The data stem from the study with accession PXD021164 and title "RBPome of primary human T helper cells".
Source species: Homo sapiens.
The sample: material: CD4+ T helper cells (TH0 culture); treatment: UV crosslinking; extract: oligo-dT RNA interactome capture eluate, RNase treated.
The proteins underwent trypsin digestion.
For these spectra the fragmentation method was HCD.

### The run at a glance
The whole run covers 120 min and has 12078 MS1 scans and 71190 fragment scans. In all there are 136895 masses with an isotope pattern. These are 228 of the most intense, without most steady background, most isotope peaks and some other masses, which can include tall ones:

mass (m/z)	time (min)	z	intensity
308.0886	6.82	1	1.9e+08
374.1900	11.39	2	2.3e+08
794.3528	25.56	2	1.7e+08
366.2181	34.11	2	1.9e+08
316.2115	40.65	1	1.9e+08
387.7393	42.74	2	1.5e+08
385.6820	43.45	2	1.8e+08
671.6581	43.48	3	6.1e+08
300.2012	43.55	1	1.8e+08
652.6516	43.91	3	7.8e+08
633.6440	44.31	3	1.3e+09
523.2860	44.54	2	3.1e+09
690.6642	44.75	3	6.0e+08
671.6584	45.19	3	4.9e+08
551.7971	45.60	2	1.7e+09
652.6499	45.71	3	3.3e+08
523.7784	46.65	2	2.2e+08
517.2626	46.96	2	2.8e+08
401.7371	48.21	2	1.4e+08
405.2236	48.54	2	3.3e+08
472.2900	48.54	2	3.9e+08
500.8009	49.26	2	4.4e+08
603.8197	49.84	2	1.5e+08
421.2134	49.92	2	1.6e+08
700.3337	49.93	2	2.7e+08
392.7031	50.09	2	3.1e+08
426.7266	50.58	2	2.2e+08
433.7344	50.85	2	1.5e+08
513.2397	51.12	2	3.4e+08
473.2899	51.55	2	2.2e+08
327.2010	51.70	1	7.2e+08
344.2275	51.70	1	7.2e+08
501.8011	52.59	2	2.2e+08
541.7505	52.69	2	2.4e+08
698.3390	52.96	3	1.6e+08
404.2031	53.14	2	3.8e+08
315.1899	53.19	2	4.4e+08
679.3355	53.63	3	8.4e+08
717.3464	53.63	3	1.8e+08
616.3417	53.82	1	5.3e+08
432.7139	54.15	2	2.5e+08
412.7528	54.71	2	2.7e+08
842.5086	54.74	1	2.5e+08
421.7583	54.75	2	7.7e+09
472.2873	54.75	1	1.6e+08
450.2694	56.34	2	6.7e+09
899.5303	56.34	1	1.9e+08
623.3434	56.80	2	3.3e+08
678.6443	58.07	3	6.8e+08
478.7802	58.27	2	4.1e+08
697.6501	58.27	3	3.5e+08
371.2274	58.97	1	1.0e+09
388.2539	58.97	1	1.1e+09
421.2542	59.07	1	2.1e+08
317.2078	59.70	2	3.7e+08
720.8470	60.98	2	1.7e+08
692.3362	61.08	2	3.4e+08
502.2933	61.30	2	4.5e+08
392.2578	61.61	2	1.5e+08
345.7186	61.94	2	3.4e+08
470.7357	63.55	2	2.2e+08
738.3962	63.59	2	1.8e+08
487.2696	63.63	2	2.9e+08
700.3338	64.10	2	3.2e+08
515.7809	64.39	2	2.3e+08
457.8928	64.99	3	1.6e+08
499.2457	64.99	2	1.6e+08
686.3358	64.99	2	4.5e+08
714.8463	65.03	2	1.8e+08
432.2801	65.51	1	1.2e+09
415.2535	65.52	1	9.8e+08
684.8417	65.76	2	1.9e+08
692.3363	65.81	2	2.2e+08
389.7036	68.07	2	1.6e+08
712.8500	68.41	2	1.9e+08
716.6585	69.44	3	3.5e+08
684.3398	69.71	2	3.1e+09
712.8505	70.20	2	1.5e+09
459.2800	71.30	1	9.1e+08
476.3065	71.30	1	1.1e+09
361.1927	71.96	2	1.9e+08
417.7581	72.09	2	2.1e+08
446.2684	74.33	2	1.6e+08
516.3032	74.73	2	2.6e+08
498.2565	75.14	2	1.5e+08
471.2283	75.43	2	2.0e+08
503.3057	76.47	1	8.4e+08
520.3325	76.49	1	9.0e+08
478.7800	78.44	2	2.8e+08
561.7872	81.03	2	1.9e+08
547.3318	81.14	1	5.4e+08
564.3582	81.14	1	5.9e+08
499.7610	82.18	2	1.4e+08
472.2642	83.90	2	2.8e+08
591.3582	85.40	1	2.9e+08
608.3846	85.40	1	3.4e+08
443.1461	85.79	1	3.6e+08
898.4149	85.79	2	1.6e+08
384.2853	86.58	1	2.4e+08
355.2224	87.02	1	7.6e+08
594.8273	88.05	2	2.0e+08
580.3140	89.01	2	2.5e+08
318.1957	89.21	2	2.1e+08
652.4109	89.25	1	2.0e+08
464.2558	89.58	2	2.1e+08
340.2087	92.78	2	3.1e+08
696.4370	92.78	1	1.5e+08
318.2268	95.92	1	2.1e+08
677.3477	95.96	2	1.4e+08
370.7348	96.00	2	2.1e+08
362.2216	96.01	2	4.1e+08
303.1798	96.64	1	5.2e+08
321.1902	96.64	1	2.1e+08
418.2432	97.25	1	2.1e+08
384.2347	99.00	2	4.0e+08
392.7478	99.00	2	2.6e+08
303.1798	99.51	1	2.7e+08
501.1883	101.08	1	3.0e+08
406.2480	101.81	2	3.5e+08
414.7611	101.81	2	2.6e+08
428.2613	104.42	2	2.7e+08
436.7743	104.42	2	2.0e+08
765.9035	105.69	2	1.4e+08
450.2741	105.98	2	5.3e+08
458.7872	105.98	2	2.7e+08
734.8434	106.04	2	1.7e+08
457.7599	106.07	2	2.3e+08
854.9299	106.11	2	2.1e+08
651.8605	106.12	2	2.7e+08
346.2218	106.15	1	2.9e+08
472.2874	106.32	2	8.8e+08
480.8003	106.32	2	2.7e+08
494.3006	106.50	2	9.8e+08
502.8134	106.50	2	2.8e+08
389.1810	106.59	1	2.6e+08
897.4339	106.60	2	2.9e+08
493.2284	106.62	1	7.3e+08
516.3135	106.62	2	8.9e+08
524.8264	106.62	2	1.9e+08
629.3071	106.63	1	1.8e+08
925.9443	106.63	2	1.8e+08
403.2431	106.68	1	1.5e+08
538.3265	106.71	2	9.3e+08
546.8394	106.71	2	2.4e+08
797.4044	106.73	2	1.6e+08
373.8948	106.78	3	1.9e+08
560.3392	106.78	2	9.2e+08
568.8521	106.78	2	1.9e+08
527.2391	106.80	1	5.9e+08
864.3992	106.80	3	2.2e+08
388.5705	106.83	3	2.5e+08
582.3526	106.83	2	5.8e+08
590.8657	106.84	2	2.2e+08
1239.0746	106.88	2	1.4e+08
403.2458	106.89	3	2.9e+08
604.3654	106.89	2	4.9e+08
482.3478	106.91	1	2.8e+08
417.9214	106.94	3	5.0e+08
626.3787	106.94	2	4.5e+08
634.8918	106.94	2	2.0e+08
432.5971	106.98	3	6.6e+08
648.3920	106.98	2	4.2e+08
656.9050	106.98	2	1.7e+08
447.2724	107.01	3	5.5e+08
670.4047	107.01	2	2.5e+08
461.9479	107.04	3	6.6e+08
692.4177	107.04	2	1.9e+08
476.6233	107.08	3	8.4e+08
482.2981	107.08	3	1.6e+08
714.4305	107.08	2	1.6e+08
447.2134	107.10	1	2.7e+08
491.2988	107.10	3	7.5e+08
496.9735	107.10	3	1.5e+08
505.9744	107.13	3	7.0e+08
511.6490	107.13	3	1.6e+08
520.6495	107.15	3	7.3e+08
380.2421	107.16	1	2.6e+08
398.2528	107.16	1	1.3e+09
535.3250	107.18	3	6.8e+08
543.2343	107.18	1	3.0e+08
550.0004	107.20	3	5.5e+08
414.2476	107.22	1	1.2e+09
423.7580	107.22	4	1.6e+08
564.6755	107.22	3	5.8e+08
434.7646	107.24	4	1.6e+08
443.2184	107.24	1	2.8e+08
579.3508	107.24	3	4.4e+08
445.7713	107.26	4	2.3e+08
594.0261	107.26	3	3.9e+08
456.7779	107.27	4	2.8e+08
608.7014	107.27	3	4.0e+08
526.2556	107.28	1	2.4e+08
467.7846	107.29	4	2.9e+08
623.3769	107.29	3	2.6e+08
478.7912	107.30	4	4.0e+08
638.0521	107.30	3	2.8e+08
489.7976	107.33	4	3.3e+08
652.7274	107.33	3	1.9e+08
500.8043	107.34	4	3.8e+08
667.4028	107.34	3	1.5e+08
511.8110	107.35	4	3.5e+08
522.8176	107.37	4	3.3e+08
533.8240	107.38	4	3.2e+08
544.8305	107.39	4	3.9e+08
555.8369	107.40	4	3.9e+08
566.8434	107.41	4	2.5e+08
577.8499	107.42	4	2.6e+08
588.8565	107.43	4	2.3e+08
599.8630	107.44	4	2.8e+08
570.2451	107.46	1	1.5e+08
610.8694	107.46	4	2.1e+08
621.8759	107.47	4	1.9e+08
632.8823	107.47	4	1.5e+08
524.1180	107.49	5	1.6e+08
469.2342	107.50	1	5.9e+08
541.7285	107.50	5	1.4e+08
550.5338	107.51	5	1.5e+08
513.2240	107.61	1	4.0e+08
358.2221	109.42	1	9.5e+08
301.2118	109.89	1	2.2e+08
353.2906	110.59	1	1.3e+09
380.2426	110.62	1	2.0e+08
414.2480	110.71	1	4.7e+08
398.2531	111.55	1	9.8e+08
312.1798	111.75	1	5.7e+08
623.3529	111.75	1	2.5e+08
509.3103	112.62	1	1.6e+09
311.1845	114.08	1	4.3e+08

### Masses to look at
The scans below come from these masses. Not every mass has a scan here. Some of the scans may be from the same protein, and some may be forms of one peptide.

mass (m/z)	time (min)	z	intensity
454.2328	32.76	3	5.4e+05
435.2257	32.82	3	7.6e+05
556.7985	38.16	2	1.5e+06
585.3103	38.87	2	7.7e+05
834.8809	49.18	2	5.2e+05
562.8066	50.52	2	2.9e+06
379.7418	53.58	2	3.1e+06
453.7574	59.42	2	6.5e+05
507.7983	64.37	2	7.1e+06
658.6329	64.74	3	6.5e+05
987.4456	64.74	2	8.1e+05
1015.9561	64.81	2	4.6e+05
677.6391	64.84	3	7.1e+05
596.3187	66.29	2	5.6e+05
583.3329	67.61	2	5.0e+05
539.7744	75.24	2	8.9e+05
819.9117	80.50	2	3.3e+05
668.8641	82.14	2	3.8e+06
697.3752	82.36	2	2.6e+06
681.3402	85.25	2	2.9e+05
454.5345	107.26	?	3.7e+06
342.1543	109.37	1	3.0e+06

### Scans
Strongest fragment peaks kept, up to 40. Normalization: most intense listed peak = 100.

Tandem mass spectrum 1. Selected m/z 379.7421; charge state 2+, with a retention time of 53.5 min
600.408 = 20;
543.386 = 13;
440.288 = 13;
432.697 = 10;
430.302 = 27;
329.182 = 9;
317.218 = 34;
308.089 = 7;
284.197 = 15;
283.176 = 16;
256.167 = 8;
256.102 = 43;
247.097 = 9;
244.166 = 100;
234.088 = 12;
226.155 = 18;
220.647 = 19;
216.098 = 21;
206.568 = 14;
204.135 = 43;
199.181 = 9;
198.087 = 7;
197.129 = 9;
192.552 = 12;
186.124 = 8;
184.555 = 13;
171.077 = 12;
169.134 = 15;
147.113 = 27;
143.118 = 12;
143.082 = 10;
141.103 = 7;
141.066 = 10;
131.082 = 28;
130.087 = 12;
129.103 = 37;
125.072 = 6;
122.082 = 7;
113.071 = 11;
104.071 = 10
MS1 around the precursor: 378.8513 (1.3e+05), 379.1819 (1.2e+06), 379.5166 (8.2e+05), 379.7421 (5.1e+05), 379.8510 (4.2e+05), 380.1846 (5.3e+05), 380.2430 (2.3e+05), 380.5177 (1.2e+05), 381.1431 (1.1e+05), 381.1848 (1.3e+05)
Possible identities:
1. (+57.02)-TGLIIGK (confidence 85%)
Protein: Far upstream element-binding protein 1 (FUBP1, Q96AE4)
Fragment matches: 147.113 -> y1; 204.135 -> y2; 317.218 -> y3; 430.302 -> y4; 543.386 -> y5; 600.408 -> y6; 216.098 -> b2; 329.182 -> b3; 129.103 -> y1-H2O; 130.087 -> y1-NH3; 186.124 -> y2-H2O; 198.087 -> b2-H2O; 131.082 -> a1; 284.197 -> int(GLI)

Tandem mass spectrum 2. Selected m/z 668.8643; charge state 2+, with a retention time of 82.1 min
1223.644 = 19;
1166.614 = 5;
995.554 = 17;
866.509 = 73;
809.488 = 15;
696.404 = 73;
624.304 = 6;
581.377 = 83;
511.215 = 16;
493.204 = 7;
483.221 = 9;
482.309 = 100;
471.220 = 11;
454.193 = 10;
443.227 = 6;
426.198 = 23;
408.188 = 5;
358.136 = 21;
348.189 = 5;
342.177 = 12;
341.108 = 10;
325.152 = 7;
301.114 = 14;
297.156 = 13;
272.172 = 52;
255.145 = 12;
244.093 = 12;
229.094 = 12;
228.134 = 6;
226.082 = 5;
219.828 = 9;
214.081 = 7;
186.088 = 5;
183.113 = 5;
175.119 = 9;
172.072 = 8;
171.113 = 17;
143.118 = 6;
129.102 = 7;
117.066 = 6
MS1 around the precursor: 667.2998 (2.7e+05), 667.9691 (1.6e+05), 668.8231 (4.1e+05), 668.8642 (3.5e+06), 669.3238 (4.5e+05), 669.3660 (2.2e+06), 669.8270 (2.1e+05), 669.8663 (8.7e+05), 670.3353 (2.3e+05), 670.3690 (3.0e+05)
Possible identities:
1. IGGNEGIDVPIPR (confidence 99%)
Protein: Far upstream element-binding protein 1 (FUBP1, Q96AE4)
Fragment matches: 175.119 -> y1; 272.172 -> y2; 482.309 -> y4; 581.377 -> y5; 696.404 -> y6; 809.488 -> y7; 866.509 -> y8; 995.554 -> y9; 1166.614 -> y11; 1223.644 -> y12; 171.113 -> b2; 228.134 -> b3; 342.177 -> b4; 471.220 -> b5; 255.145 -> y2-NH3; 325.152 -> b4-NH3; 454.193 -> b5-NH3; 511.215 -> b6-NH3; 624.304 -> b7-NH3; 143.118 -> a2; 443.227 -> a5; 172.072 -> int(GN); 226.082 -> int(NE-H2O); 229.094 -> int(GGN); 244.093 -> int(NE); 301.114 -> int(GNE); 358.136 -> int(GGNE)

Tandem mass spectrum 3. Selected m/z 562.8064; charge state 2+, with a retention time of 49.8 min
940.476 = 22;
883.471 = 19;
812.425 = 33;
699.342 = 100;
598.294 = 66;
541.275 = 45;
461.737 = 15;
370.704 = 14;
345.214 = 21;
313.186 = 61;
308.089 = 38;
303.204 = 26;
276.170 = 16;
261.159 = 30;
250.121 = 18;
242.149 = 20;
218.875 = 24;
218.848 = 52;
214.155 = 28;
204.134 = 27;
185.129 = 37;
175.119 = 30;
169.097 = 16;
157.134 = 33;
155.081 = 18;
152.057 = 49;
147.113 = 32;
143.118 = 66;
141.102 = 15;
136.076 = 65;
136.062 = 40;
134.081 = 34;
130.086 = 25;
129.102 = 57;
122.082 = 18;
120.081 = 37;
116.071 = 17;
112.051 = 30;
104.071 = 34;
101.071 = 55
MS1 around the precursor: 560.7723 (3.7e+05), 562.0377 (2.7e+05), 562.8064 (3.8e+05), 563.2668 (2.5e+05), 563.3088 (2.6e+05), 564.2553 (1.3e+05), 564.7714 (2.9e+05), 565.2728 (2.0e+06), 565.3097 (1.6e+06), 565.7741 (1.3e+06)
Possible identities:
1. IAQITGPPD(+57.02)R (confidence 70%)
Protein: Far upstream element-binding protein 1 (FUBP1, Q96AE4), if the peptide is right
Fragment matches: 175.119 -> y1; 541.275 -> y4; 598.294 -> y5; 699.342 -> y6; 812.425 -> y7; 940.476 -> y8; 185.129 -> b2; 313.186 -> b3; 461.737 -> y8-H2O++; 157.134 -> a2; 101.071 -> Imm-Q

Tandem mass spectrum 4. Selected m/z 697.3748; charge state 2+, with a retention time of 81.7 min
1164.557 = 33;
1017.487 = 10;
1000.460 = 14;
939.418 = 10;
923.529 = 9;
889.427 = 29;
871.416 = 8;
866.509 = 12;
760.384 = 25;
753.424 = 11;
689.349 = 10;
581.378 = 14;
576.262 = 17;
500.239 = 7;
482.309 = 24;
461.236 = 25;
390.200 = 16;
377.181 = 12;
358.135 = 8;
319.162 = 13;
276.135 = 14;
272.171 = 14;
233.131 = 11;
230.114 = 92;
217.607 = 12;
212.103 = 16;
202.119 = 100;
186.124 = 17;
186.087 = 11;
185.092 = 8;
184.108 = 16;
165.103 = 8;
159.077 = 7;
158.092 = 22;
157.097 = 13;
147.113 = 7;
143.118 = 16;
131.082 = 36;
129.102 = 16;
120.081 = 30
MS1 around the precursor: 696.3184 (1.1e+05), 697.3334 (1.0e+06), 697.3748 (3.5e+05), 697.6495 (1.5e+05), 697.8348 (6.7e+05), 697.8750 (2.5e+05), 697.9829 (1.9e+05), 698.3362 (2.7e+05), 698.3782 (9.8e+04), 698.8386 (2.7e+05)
Relative to scan 2, this peptide measures about 57.02 Da heavier. Shared peaks include scan 2's y2, y4 and y5. Shifted by that mass: scan 2's y6 to 753.424, y7 to 866.509, y8 to 923.529.
Possible identities:
1. IGGNEGID(+57.02)VPIPR (confidence 90%)
Protein: Far upstream element-binding protein 1 (FUBP1, Q96AE4)
Fragment matches: 272.171 -> y2; 482.309 -> y4; 581.378 -> y5; 753.424 -> y6; 866.509 -> y7; 923.529 -> y8; 158.092 -> y1-NH3; 143.118 -> a2

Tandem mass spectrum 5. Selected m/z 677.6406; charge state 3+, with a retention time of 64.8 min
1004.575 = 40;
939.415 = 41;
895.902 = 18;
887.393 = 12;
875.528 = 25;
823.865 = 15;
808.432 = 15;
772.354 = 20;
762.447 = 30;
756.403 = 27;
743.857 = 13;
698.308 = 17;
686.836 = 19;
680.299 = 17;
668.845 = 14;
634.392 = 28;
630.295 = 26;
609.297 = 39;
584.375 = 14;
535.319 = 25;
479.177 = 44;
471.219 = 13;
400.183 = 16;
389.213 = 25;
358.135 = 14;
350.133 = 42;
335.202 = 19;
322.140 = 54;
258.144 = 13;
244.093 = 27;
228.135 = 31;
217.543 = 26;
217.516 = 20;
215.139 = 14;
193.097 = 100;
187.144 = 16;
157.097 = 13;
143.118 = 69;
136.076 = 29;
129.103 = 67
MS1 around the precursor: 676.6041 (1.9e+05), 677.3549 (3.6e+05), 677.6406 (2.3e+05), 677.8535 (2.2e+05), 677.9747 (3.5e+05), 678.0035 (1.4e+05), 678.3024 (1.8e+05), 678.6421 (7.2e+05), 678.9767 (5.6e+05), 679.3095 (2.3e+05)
Possible identities:
1. (+57.02)-IGGDAGTSLNSNDYGYGGQK (confidence 35%)
Protein: Far upstream element-binding protein 1 (FUBP1, Q96AE4), if the peptide is right
Fragment matches: 389.213 -> y4; 609.297 -> y6; 772.354 -> y7; 887.393 -> y8; 228.135 -> b2; 400.183 -> b4; 471.219 -> b5; 129.103 -> y1-H2O; 258.144 -> y2-NH3; 698.308 -> b8-H2O; 143.118 -> a1; 244.093 -> int(GDA); 136.076 -> Imm-Y

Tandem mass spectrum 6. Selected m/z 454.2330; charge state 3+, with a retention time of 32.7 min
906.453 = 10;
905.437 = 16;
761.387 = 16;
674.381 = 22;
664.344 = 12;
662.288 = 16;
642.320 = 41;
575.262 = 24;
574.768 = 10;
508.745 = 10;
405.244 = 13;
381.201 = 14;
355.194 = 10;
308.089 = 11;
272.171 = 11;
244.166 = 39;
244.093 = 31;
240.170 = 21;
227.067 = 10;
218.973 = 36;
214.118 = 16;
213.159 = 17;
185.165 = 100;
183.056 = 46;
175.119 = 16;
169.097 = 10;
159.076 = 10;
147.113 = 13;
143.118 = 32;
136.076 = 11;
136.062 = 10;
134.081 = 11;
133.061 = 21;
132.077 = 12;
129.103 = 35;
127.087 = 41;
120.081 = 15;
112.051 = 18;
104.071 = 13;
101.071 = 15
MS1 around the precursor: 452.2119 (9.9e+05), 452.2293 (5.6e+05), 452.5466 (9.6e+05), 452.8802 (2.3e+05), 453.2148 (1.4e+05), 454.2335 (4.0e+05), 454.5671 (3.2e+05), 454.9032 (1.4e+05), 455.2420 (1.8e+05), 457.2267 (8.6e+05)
Possible identities:
1. LVDQSGPPH(+57.02)EPK (confidence 70%)
2. LVDQSGPPHE(+57.02)PK (confidence 5%)
The doubt is over which residue is modified.
Protein: Double-stranded RNA-specific adenosine deaminase (ADAR, P55265), if the peptide is right
Fragment matches (top candidate): 147.113 -> y1; 244.166 -> y2; 664.344 -> y5; 761.387 -> y6; 381.201 -> y6++; 905.437 -> y8; 574.768 -> y10++; 213.159 -> b2; 129.103 -> y1-H2O; 355.194 -> y3-H2O; 508.745 -> y9-NH3++; 185.165 -> a2; 101.071 -> Imm-Q

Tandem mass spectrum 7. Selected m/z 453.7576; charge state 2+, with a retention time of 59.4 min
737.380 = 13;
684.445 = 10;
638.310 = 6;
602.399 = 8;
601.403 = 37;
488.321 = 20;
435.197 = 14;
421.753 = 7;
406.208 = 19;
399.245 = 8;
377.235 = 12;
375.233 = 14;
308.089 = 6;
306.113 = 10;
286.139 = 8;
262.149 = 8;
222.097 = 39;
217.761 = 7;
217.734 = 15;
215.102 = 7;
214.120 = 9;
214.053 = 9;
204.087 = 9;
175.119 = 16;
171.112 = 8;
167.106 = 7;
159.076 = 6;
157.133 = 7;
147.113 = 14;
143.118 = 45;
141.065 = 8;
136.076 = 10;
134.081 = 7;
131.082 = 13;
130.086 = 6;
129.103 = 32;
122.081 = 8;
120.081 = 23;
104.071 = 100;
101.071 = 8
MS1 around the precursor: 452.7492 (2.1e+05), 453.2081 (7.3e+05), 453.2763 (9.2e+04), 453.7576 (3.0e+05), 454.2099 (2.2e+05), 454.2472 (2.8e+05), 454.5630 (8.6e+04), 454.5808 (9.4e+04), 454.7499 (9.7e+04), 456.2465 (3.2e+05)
Possible identities:
1. (+57.02)-TM(+15.99)LLLSR (confidence 85%)
Protein: Double-stranded RNA-specific adenosine deaminase (ADAR, P55265)
Fragment matches: 175.119 -> y1; 262.149 -> y2; 375.233 -> y3; 488.321 -> y4; 601.403 -> y5; 159.076 -> b1; 306.113 -> b2; 684.445 -> y6-CH4SO; 131.082 -> a1

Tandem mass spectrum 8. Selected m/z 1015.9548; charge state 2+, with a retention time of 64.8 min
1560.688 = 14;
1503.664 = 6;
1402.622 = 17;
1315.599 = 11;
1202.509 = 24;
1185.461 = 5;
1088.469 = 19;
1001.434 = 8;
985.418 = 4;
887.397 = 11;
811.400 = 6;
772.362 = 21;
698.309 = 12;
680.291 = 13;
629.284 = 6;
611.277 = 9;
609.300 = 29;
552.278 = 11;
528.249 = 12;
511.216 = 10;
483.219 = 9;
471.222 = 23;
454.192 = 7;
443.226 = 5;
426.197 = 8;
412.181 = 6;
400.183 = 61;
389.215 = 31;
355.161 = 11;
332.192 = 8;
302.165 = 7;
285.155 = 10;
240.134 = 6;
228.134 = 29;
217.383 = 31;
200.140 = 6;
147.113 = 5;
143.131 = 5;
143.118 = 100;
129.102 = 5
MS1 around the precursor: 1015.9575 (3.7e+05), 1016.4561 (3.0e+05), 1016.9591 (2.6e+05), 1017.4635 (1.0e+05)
Possible identities:
1. (+57.02)-IGGDAGTSLNSNDYGYGGQK (confidence 60%)
Protein: Far upstream element-binding protein 1 (FUBP1, Q96AE4), if the peptide is right
Fragment matches: 147.113 -> y1; 332.192 -> y3; 389.215 -> y4; 552.278 -> y5; 609.300 -> y6; 772.362 -> y7; 887.397 -> y8; 1001.434 -> y9; 1088.469 -> y10; 1202.509 -> y11; 1315.599 -> y12; 1402.622 -> y13; 1503.664 -> y14; 1560.688 -> y15; 228.134 -> b2; 285.155 -> b3; 400.183 -> b4; 471.222 -> b5; 528.249 -> b6; 629.284 -> b7; 129.102 -> y1-H2O; 611.277 -> b7-H2O; 698.309 -> b8-H2O; 811.400 -> b9-H2O; 143.118 -> a1; 200.140 -> a2; 443.226 -> a5

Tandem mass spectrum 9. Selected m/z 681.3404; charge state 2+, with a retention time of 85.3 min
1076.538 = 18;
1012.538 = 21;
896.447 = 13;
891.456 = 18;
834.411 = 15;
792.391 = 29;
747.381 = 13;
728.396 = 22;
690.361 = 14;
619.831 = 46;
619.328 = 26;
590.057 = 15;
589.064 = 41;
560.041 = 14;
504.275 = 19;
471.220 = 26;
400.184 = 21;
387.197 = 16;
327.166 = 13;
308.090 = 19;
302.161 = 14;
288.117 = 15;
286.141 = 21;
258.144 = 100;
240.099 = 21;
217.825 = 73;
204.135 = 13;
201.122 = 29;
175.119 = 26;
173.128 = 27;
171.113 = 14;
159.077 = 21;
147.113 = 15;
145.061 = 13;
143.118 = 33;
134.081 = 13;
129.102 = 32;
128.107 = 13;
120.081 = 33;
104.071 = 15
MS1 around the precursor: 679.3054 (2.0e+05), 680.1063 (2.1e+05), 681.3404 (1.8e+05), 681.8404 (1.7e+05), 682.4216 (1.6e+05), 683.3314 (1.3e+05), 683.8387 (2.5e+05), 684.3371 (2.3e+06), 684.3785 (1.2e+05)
Possible identities:
1. (+57.02)-DINAVLIDM(+15.99)ER (confidence 45%)
2. D(+57.02)INAVLIDM(+15.99)ER (confidence 20%)
The doubt is over which residue is modified.
Protein: Double-stranded RNA-specific adenosine deaminase (ADAR, P55265), if the peptide is right
Fragment matches (top candidate): 175.119 -> y1; 792.391 -> y6; 891.456 -> y7; 1076.538 -> y9; 286.141 -> b2; 400.184 -> b3; 471.220 -> b4; 387.197 -> y3-CH4SO; 728.396 -> y6-CH4SO; 1012.538 -> y9-CH4SO; 145.061 -> a1; 258.144 -> a2

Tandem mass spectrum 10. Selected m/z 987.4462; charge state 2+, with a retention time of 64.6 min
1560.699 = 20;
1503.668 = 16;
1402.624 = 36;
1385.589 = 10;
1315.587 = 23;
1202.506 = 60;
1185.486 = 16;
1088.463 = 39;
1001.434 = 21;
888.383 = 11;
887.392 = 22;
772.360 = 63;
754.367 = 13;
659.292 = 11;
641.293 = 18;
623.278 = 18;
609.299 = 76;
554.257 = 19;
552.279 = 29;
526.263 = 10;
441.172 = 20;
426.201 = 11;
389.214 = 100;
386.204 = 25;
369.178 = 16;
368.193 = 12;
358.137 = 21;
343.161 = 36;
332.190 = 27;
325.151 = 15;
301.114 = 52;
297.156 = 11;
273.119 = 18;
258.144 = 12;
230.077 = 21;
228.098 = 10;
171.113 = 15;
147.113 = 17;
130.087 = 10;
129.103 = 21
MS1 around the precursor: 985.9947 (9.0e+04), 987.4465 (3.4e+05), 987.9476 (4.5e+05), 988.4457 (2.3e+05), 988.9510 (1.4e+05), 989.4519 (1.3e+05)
Possible identities:
1. IGGDAGTSLNSNDYGYGGQK (confidence 99%)
Protein: Far upstream element-binding protein 1 (FUBP1, Q96AE4)
Fragment matches: 147.113 -> y1; 332.190 -> y3; 389.214 -> y4; 552.279 -> y5; 609.299 -> y6; 772.360 -> y7; 887.392 -> y8; 1001.434 -> y9; 1088.463 -> y10; 1315.587 -> y12; 1402.624 -> y13; 1503.668 -> y14; 1560.699 -> y15; 171.113 -> b2; 343.161 -> b4; 659.292 -> b8; 129.103 -> y1-H2O; 130.087 -> y1-NH3; 258.144 -> y2-NH3; 1385.589 -> y13-NH3; 325.151 -> b4-H2O; 554.257 -> b7-H2O; 641.293 -> b8-H2O; 754.367 -> b9-H2O; 230.077 -> int(ND); 301.114 -> int(GGDA)

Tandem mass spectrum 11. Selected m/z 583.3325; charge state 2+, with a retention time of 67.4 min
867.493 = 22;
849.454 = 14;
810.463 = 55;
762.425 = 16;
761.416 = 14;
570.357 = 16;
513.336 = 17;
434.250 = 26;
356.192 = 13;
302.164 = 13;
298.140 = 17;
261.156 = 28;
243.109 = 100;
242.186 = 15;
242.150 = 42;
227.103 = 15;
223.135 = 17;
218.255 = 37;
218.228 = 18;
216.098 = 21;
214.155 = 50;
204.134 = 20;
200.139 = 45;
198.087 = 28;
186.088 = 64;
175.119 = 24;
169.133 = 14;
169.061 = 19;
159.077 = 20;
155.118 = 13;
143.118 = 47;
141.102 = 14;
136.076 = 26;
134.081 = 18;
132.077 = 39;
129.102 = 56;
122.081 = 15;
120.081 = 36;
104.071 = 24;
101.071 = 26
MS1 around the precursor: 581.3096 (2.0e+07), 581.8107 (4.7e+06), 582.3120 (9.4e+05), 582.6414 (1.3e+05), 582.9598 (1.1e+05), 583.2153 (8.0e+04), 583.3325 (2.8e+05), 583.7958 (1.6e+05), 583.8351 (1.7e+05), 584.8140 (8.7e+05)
Possible identities:
1. GQLPE(+57.02)APVIGK (confidence 30%)
2. (+57.02)-GQLPEAPVIGK (confidence 20%)
The doubt is over which residue is modified.
Protein: Double-stranded RNA-specific adenosine deaminase (ADAR, P55265), if the peptide is right
Fragment matches (top candidate): 204.134 -> y2; 513.336 -> y5; 867.493 -> y8; 434.250 -> y8++; 186.088 -> b2; 849.454 -> b8; 129.102 -> y1-H2O; 169.061 -> b2-NH3; 101.071 -> Imm-Q

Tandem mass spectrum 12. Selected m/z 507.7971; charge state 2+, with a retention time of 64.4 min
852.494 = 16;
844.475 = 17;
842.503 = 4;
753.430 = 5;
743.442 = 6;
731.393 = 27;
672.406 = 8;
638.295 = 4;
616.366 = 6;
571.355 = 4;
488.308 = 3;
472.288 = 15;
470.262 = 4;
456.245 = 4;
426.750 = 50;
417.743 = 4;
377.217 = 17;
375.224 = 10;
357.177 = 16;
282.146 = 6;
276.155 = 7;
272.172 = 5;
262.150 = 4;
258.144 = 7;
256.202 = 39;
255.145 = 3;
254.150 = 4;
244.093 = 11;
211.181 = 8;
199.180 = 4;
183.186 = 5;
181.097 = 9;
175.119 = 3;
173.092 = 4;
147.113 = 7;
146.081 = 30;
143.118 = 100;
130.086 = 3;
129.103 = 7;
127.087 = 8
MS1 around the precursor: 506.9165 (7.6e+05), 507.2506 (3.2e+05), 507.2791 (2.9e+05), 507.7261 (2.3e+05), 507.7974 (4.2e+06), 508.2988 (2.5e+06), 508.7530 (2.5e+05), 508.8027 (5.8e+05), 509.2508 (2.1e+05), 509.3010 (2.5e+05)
Possible identities:
1. (+57.02)-LLDQIVEK (confidence 90%)
Protein: Far upstream element-binding protein 1 (FUBP1, Q96AE4)
Fragment matches: 147.113 -> y1; 276.155 -> y2; 375.224 -> y3; 488.308 -> y4; 616.366 -> y5; 731.393 -> y6; 844.475 -> y7; 129.103 -> y1-H2O; 130.086 -> y1-NH3; 258.144 -> y2-H2O; 143.118 -> a1; 256.202 -> a2; 244.093 -> int(DQ); 357.177 -> int(LDQ); 456.245 -> int(DQIV); 470.262 -> int(LDQI)

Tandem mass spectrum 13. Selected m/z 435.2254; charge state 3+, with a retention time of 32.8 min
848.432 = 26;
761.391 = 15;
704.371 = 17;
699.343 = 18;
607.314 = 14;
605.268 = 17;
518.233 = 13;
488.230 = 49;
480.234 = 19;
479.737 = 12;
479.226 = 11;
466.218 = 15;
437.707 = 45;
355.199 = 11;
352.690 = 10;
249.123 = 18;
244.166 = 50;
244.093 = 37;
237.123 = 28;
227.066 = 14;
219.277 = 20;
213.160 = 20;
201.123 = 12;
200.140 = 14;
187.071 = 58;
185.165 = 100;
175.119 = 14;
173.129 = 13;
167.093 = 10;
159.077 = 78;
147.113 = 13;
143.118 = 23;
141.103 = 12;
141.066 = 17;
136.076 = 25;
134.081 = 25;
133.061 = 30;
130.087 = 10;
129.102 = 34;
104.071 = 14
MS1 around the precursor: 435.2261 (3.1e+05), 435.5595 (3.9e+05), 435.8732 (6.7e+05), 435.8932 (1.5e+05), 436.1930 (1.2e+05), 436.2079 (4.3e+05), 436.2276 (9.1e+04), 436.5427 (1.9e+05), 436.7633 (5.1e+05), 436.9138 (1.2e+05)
Possible identities:
1. LVDQSGPPHEPK (confidence 99%)
Protein: Double-stranded RNA-specific adenosine deaminase (ADAR, P55265)
Fragment matches: 147.113 -> y1; 244.166 -> y2; 607.314 -> y5; 704.371 -> y6; 352.690 -> y6++; 761.391 -> y7; 848.432 -> y8; 213.160 -> b2; 129.102 -> y1-H2O; 130.087 -> y1-NH3; 355.199 -> y3-H2O; 479.737 -> y9-H2O++; 480.234 -> y9-NH3++; 185.165 -> a2

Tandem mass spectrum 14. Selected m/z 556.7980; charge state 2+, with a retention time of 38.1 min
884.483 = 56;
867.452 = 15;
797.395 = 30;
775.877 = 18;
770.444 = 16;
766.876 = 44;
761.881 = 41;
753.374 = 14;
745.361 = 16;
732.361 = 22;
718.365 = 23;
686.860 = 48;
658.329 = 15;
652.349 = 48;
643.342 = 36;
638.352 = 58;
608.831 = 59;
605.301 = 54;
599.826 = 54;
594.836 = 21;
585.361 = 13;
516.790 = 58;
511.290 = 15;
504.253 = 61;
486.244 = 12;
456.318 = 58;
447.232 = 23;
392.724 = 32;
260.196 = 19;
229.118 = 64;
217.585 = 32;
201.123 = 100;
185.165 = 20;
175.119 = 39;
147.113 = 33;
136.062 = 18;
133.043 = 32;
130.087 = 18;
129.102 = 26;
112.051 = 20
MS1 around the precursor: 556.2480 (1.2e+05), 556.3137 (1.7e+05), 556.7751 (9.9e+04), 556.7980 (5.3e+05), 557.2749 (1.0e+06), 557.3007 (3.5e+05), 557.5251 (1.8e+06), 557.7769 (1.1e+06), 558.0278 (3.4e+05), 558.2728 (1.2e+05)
Possible identities:
1. VENGQEPVIK (confidence 90%)
Protein: Double-stranded RNA-specific adenosine deaminase (ADAR, P55265)
Fragment matches: 147.113 -> y1; 260.196 -> y2; 456.318 -> y4; 585.361 -> y5; 770.444 -> y7; 884.483 -> y8; 229.118 -> b2; 129.102 -> y1-H2O; 130.087 -> y1-NH3; 867.452 -> y8-NH3; 201.123 -> a2

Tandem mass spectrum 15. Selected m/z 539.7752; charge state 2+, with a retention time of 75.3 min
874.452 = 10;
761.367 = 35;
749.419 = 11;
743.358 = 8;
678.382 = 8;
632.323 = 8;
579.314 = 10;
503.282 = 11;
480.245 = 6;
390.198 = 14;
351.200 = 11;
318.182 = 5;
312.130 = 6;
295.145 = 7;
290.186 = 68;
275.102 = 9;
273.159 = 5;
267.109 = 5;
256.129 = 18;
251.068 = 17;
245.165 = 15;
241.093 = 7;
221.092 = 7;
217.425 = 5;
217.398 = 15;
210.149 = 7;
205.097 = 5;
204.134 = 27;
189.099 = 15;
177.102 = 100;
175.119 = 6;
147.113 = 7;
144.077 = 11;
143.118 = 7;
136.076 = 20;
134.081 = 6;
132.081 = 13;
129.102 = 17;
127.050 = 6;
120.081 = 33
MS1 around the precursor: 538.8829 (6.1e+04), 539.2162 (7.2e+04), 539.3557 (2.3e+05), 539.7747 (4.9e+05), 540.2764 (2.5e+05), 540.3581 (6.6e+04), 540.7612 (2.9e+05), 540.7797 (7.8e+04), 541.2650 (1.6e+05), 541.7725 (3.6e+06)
Possible identities:
1. (+57.02)-FLEELGEGK (confidence 85%)
Protein: Double-stranded RNA-specific adenosine deaminase (ADAR, P55265)
Fragment matches: 147.113 -> y1; 204.134 -> y2; 390.198 -> y4; 503.282 -> y5; 632.323 -> y6; 761.367 -> y7; 874.452 -> y8; 205.097 -> b1; 318.182 -> b2; 129.102 -> y1-H2O; 743.358 -> y7-H2O; 177.102 -> a1; 290.186 -> a2; 120.081 -> Imm-F

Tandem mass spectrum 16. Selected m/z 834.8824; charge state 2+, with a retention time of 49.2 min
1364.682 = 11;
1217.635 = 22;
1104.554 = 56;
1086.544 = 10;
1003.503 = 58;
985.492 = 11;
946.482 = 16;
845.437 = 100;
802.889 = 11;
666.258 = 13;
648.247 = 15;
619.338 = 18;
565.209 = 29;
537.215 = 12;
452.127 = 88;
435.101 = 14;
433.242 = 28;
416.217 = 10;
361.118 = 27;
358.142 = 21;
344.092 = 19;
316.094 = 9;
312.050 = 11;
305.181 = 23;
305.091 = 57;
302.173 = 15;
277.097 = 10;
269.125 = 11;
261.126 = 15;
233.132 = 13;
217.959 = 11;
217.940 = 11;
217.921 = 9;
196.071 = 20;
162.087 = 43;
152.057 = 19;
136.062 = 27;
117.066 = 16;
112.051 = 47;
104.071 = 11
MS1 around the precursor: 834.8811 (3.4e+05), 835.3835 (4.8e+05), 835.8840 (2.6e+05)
Possible identities:
1. (+57.02)-SC(+57.02)M(+15.99)LTGTPESVQSAK (confidence 85%)
Protein: Far upstream element-binding protein 1 (FUBP1, Q96AE4)
Fragment matches: 305.181 -> y3; 433.242 -> y4; 619.338 -> y6; 845.437 -> y8; 946.482 -> y9; 1003.503 -> y10; 1104.554 -> y11; 1217.635 -> y12; 1364.682 -> y13; 305.091 -> b2; 452.127 -> b3; 565.209 -> b4; 666.258 -> b5; 416.217 -> y4-NH3; 985.492 -> y10-H2O; 1086.544 -> y11-H2O; 648.247 -> b5-H2O; 117.066 -> a1; 277.097 -> a2; 537.215 -> a4; 233.132 -> int(M(+15.99)L-CO); 261.126 -> int(M(+15.99)L)

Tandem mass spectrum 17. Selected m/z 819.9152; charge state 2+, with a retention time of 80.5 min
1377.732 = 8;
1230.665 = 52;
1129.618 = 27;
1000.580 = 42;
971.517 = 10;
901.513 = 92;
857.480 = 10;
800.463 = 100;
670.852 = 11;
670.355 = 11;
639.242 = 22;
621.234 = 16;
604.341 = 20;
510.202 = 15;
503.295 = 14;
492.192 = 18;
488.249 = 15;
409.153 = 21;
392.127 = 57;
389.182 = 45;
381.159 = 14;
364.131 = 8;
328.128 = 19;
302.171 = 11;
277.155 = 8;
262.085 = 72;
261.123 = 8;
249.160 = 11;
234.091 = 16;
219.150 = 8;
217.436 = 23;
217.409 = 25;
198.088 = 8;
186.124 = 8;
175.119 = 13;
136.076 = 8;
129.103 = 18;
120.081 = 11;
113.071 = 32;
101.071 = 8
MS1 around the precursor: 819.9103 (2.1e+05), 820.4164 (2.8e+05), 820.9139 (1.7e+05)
Possible identities:
1. (+57.02)-M(+15.99)GFTEVTPVTGASLR (confidence 70%)
Protein: Double-stranded RNA-specific adenosine deaminase (ADAR, P55265), if the peptide is right
Fragment matches: 175.119 -> y1; 503.295 -> y5; 604.341 -> y6; 800.463 -> y8; 901.513 -> y9; 1000.580 -> y10; 1129.618 -> y11; 1230.665 -> y12; 1377.732 -> y13; 262.085 -> b2; 409.153 -> b3; 510.202 -> b4; 639.242 -> b5; 198.088 -> b2-CH4SO; 492.192 -> b4-H2O; 621.234 -> b5-H2O; 234.091 -> a2; 381.159 -> a3; 120.081 -> Imm-F

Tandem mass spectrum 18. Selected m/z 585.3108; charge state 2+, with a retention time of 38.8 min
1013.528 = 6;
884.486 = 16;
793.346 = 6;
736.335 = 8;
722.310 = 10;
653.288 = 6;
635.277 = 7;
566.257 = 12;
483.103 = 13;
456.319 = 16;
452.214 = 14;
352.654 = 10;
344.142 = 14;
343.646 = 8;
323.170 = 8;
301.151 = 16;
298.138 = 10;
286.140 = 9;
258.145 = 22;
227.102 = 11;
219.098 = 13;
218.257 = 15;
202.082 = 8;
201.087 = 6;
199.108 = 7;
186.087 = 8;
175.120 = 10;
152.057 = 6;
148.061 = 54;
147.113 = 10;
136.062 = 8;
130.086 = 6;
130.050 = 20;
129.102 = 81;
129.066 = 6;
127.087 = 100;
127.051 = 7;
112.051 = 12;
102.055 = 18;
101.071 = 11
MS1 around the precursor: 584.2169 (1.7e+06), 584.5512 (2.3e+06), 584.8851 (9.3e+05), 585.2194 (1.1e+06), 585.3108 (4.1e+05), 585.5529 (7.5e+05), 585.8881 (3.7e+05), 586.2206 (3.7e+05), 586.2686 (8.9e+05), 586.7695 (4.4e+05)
Possible identities:
1. (+57.02)-VENGQEPVIK (confidence 40%)
Protein: Double-stranded RNA-specific adenosine deaminase (ADAR, P55265), if the peptide is right
Fragment matches: 147.113 -> y1; 456.319 -> y4; 884.486 -> y8; 1013.528 -> y9; 286.140 -> b2; 130.086 -> y1-NH3; 793.346 -> b7-H2O; 129.102 -> a1; 258.145 -> a2; 101.071 -> Imm-Q; 102.055 -> Imm-E

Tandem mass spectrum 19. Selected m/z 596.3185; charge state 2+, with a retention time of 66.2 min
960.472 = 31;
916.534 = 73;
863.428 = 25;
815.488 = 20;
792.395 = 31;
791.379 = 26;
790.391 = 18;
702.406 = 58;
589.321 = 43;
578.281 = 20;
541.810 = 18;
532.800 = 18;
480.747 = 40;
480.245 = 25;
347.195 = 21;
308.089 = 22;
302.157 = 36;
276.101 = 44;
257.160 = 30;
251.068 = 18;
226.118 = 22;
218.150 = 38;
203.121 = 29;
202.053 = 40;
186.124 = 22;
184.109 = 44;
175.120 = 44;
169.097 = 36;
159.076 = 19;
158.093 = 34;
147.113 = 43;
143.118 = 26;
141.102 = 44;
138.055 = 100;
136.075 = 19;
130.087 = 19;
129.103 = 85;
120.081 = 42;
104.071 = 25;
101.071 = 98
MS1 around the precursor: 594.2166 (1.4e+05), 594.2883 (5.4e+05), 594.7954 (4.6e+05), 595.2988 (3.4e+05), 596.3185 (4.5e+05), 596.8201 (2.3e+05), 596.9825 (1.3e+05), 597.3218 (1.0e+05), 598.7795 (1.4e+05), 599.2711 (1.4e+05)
Possible identities:
1. (+57.02)-AM(+15.99)TILLEEAK (confidence 85%)
Protein: Double-stranded RNA-specific adenosine deaminase (ADAR, P55265)
Fragment matches: 147.113 -> y1; 218.150 -> y2; 347.195 -> y3; 589.321 -> y5; 702.406 -> y6; 815.488 -> y7; 916.534 -> y8; 276.101 -> b2; 129.103 -> y1-H2O; 130.087 -> y1-NH3; 101.071 -> a1

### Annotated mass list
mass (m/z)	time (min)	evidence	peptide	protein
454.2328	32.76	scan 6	LVDQSGPPH(+57.02)EPK (uncertain)	ADAR, if the peptide is right
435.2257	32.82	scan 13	LVDQSGPPHEPK	ADAR
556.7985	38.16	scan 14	VENGQEPVIK	ADAR
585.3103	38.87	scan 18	(+57.02)-VENGQEPVIK (only a guess)	ADAR, if the peptide is right
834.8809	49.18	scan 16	(+57.02)-SC(+57.02)M(+15.99)LTGTPESVQSAK	FUBP1
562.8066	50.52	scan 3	IAQITGPPD(+57.02)R (uncertain)	FUBP1, if the peptide is right
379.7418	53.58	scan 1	(+57.02)-TGLIIGK	FUBP1
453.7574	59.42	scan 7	(+57.02)-TM(+15.99)LLLSR	ADAR
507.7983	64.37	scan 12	(+57.02)-LLDQIVEK	FUBP1
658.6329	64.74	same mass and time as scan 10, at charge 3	IGGDAGTSLNSNDYGYGGQK	FUBP1
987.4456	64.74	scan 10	IGGDAGTSLNSNDYGYGGQK	FUBP1
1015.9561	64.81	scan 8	(+57.02)-IGGDAGTSLNSNDYGYGGQK (uncertain)	FUBP1, if the peptide is right
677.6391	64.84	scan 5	(+57.02)-IGGDAGTSLNSNDYGYGGQK (only a guess)	FUBP1, if the peptide is right
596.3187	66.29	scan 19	(+57.02)-AM(+15.99)TILLEEAK	ADAR
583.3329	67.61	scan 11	GQLPE(+57.02)APVIGK (only a guess)	ADAR, if the peptide is right
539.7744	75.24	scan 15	(+57.02)-FLEELGEGK	ADAR
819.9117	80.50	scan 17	(+57.02)-M(+15.99)GFTEVTPVTGASLR (uncertain)	ADAR, if the peptide is right
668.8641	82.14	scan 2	IGGNEGIDVPIPR	FUBP1
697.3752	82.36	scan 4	IGGNEGID(+57.02)VPIPR	FUBP1
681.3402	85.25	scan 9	(+57.02)-DINAVLIDM(+15.99)ER (only a guess)	ADAR, if the peptide is right
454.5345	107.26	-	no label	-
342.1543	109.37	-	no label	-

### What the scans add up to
- Scans 1, 2, 4, 10, 12 and 16: 5 peptides of Far upstream element-binding protein 1 (FUBP1, Q96AE4). These scans cover residues 45-64, 147-161, 163-170, 272-284 and 388-394 of its 644 residues. Scans 3, 5 and 8 may belong here too.
- Scans 7, 13, 14, 15 and 19: 5 peptides of Double-stranded RNA-specific adenosine deaminase (ADAR, P55265). These scans cover residues 146-154, 409-418, 565-574, 746-757 and 818-824 of its 1226 residues. Scans 6, 9, 11, 17 and 18 may belong here too.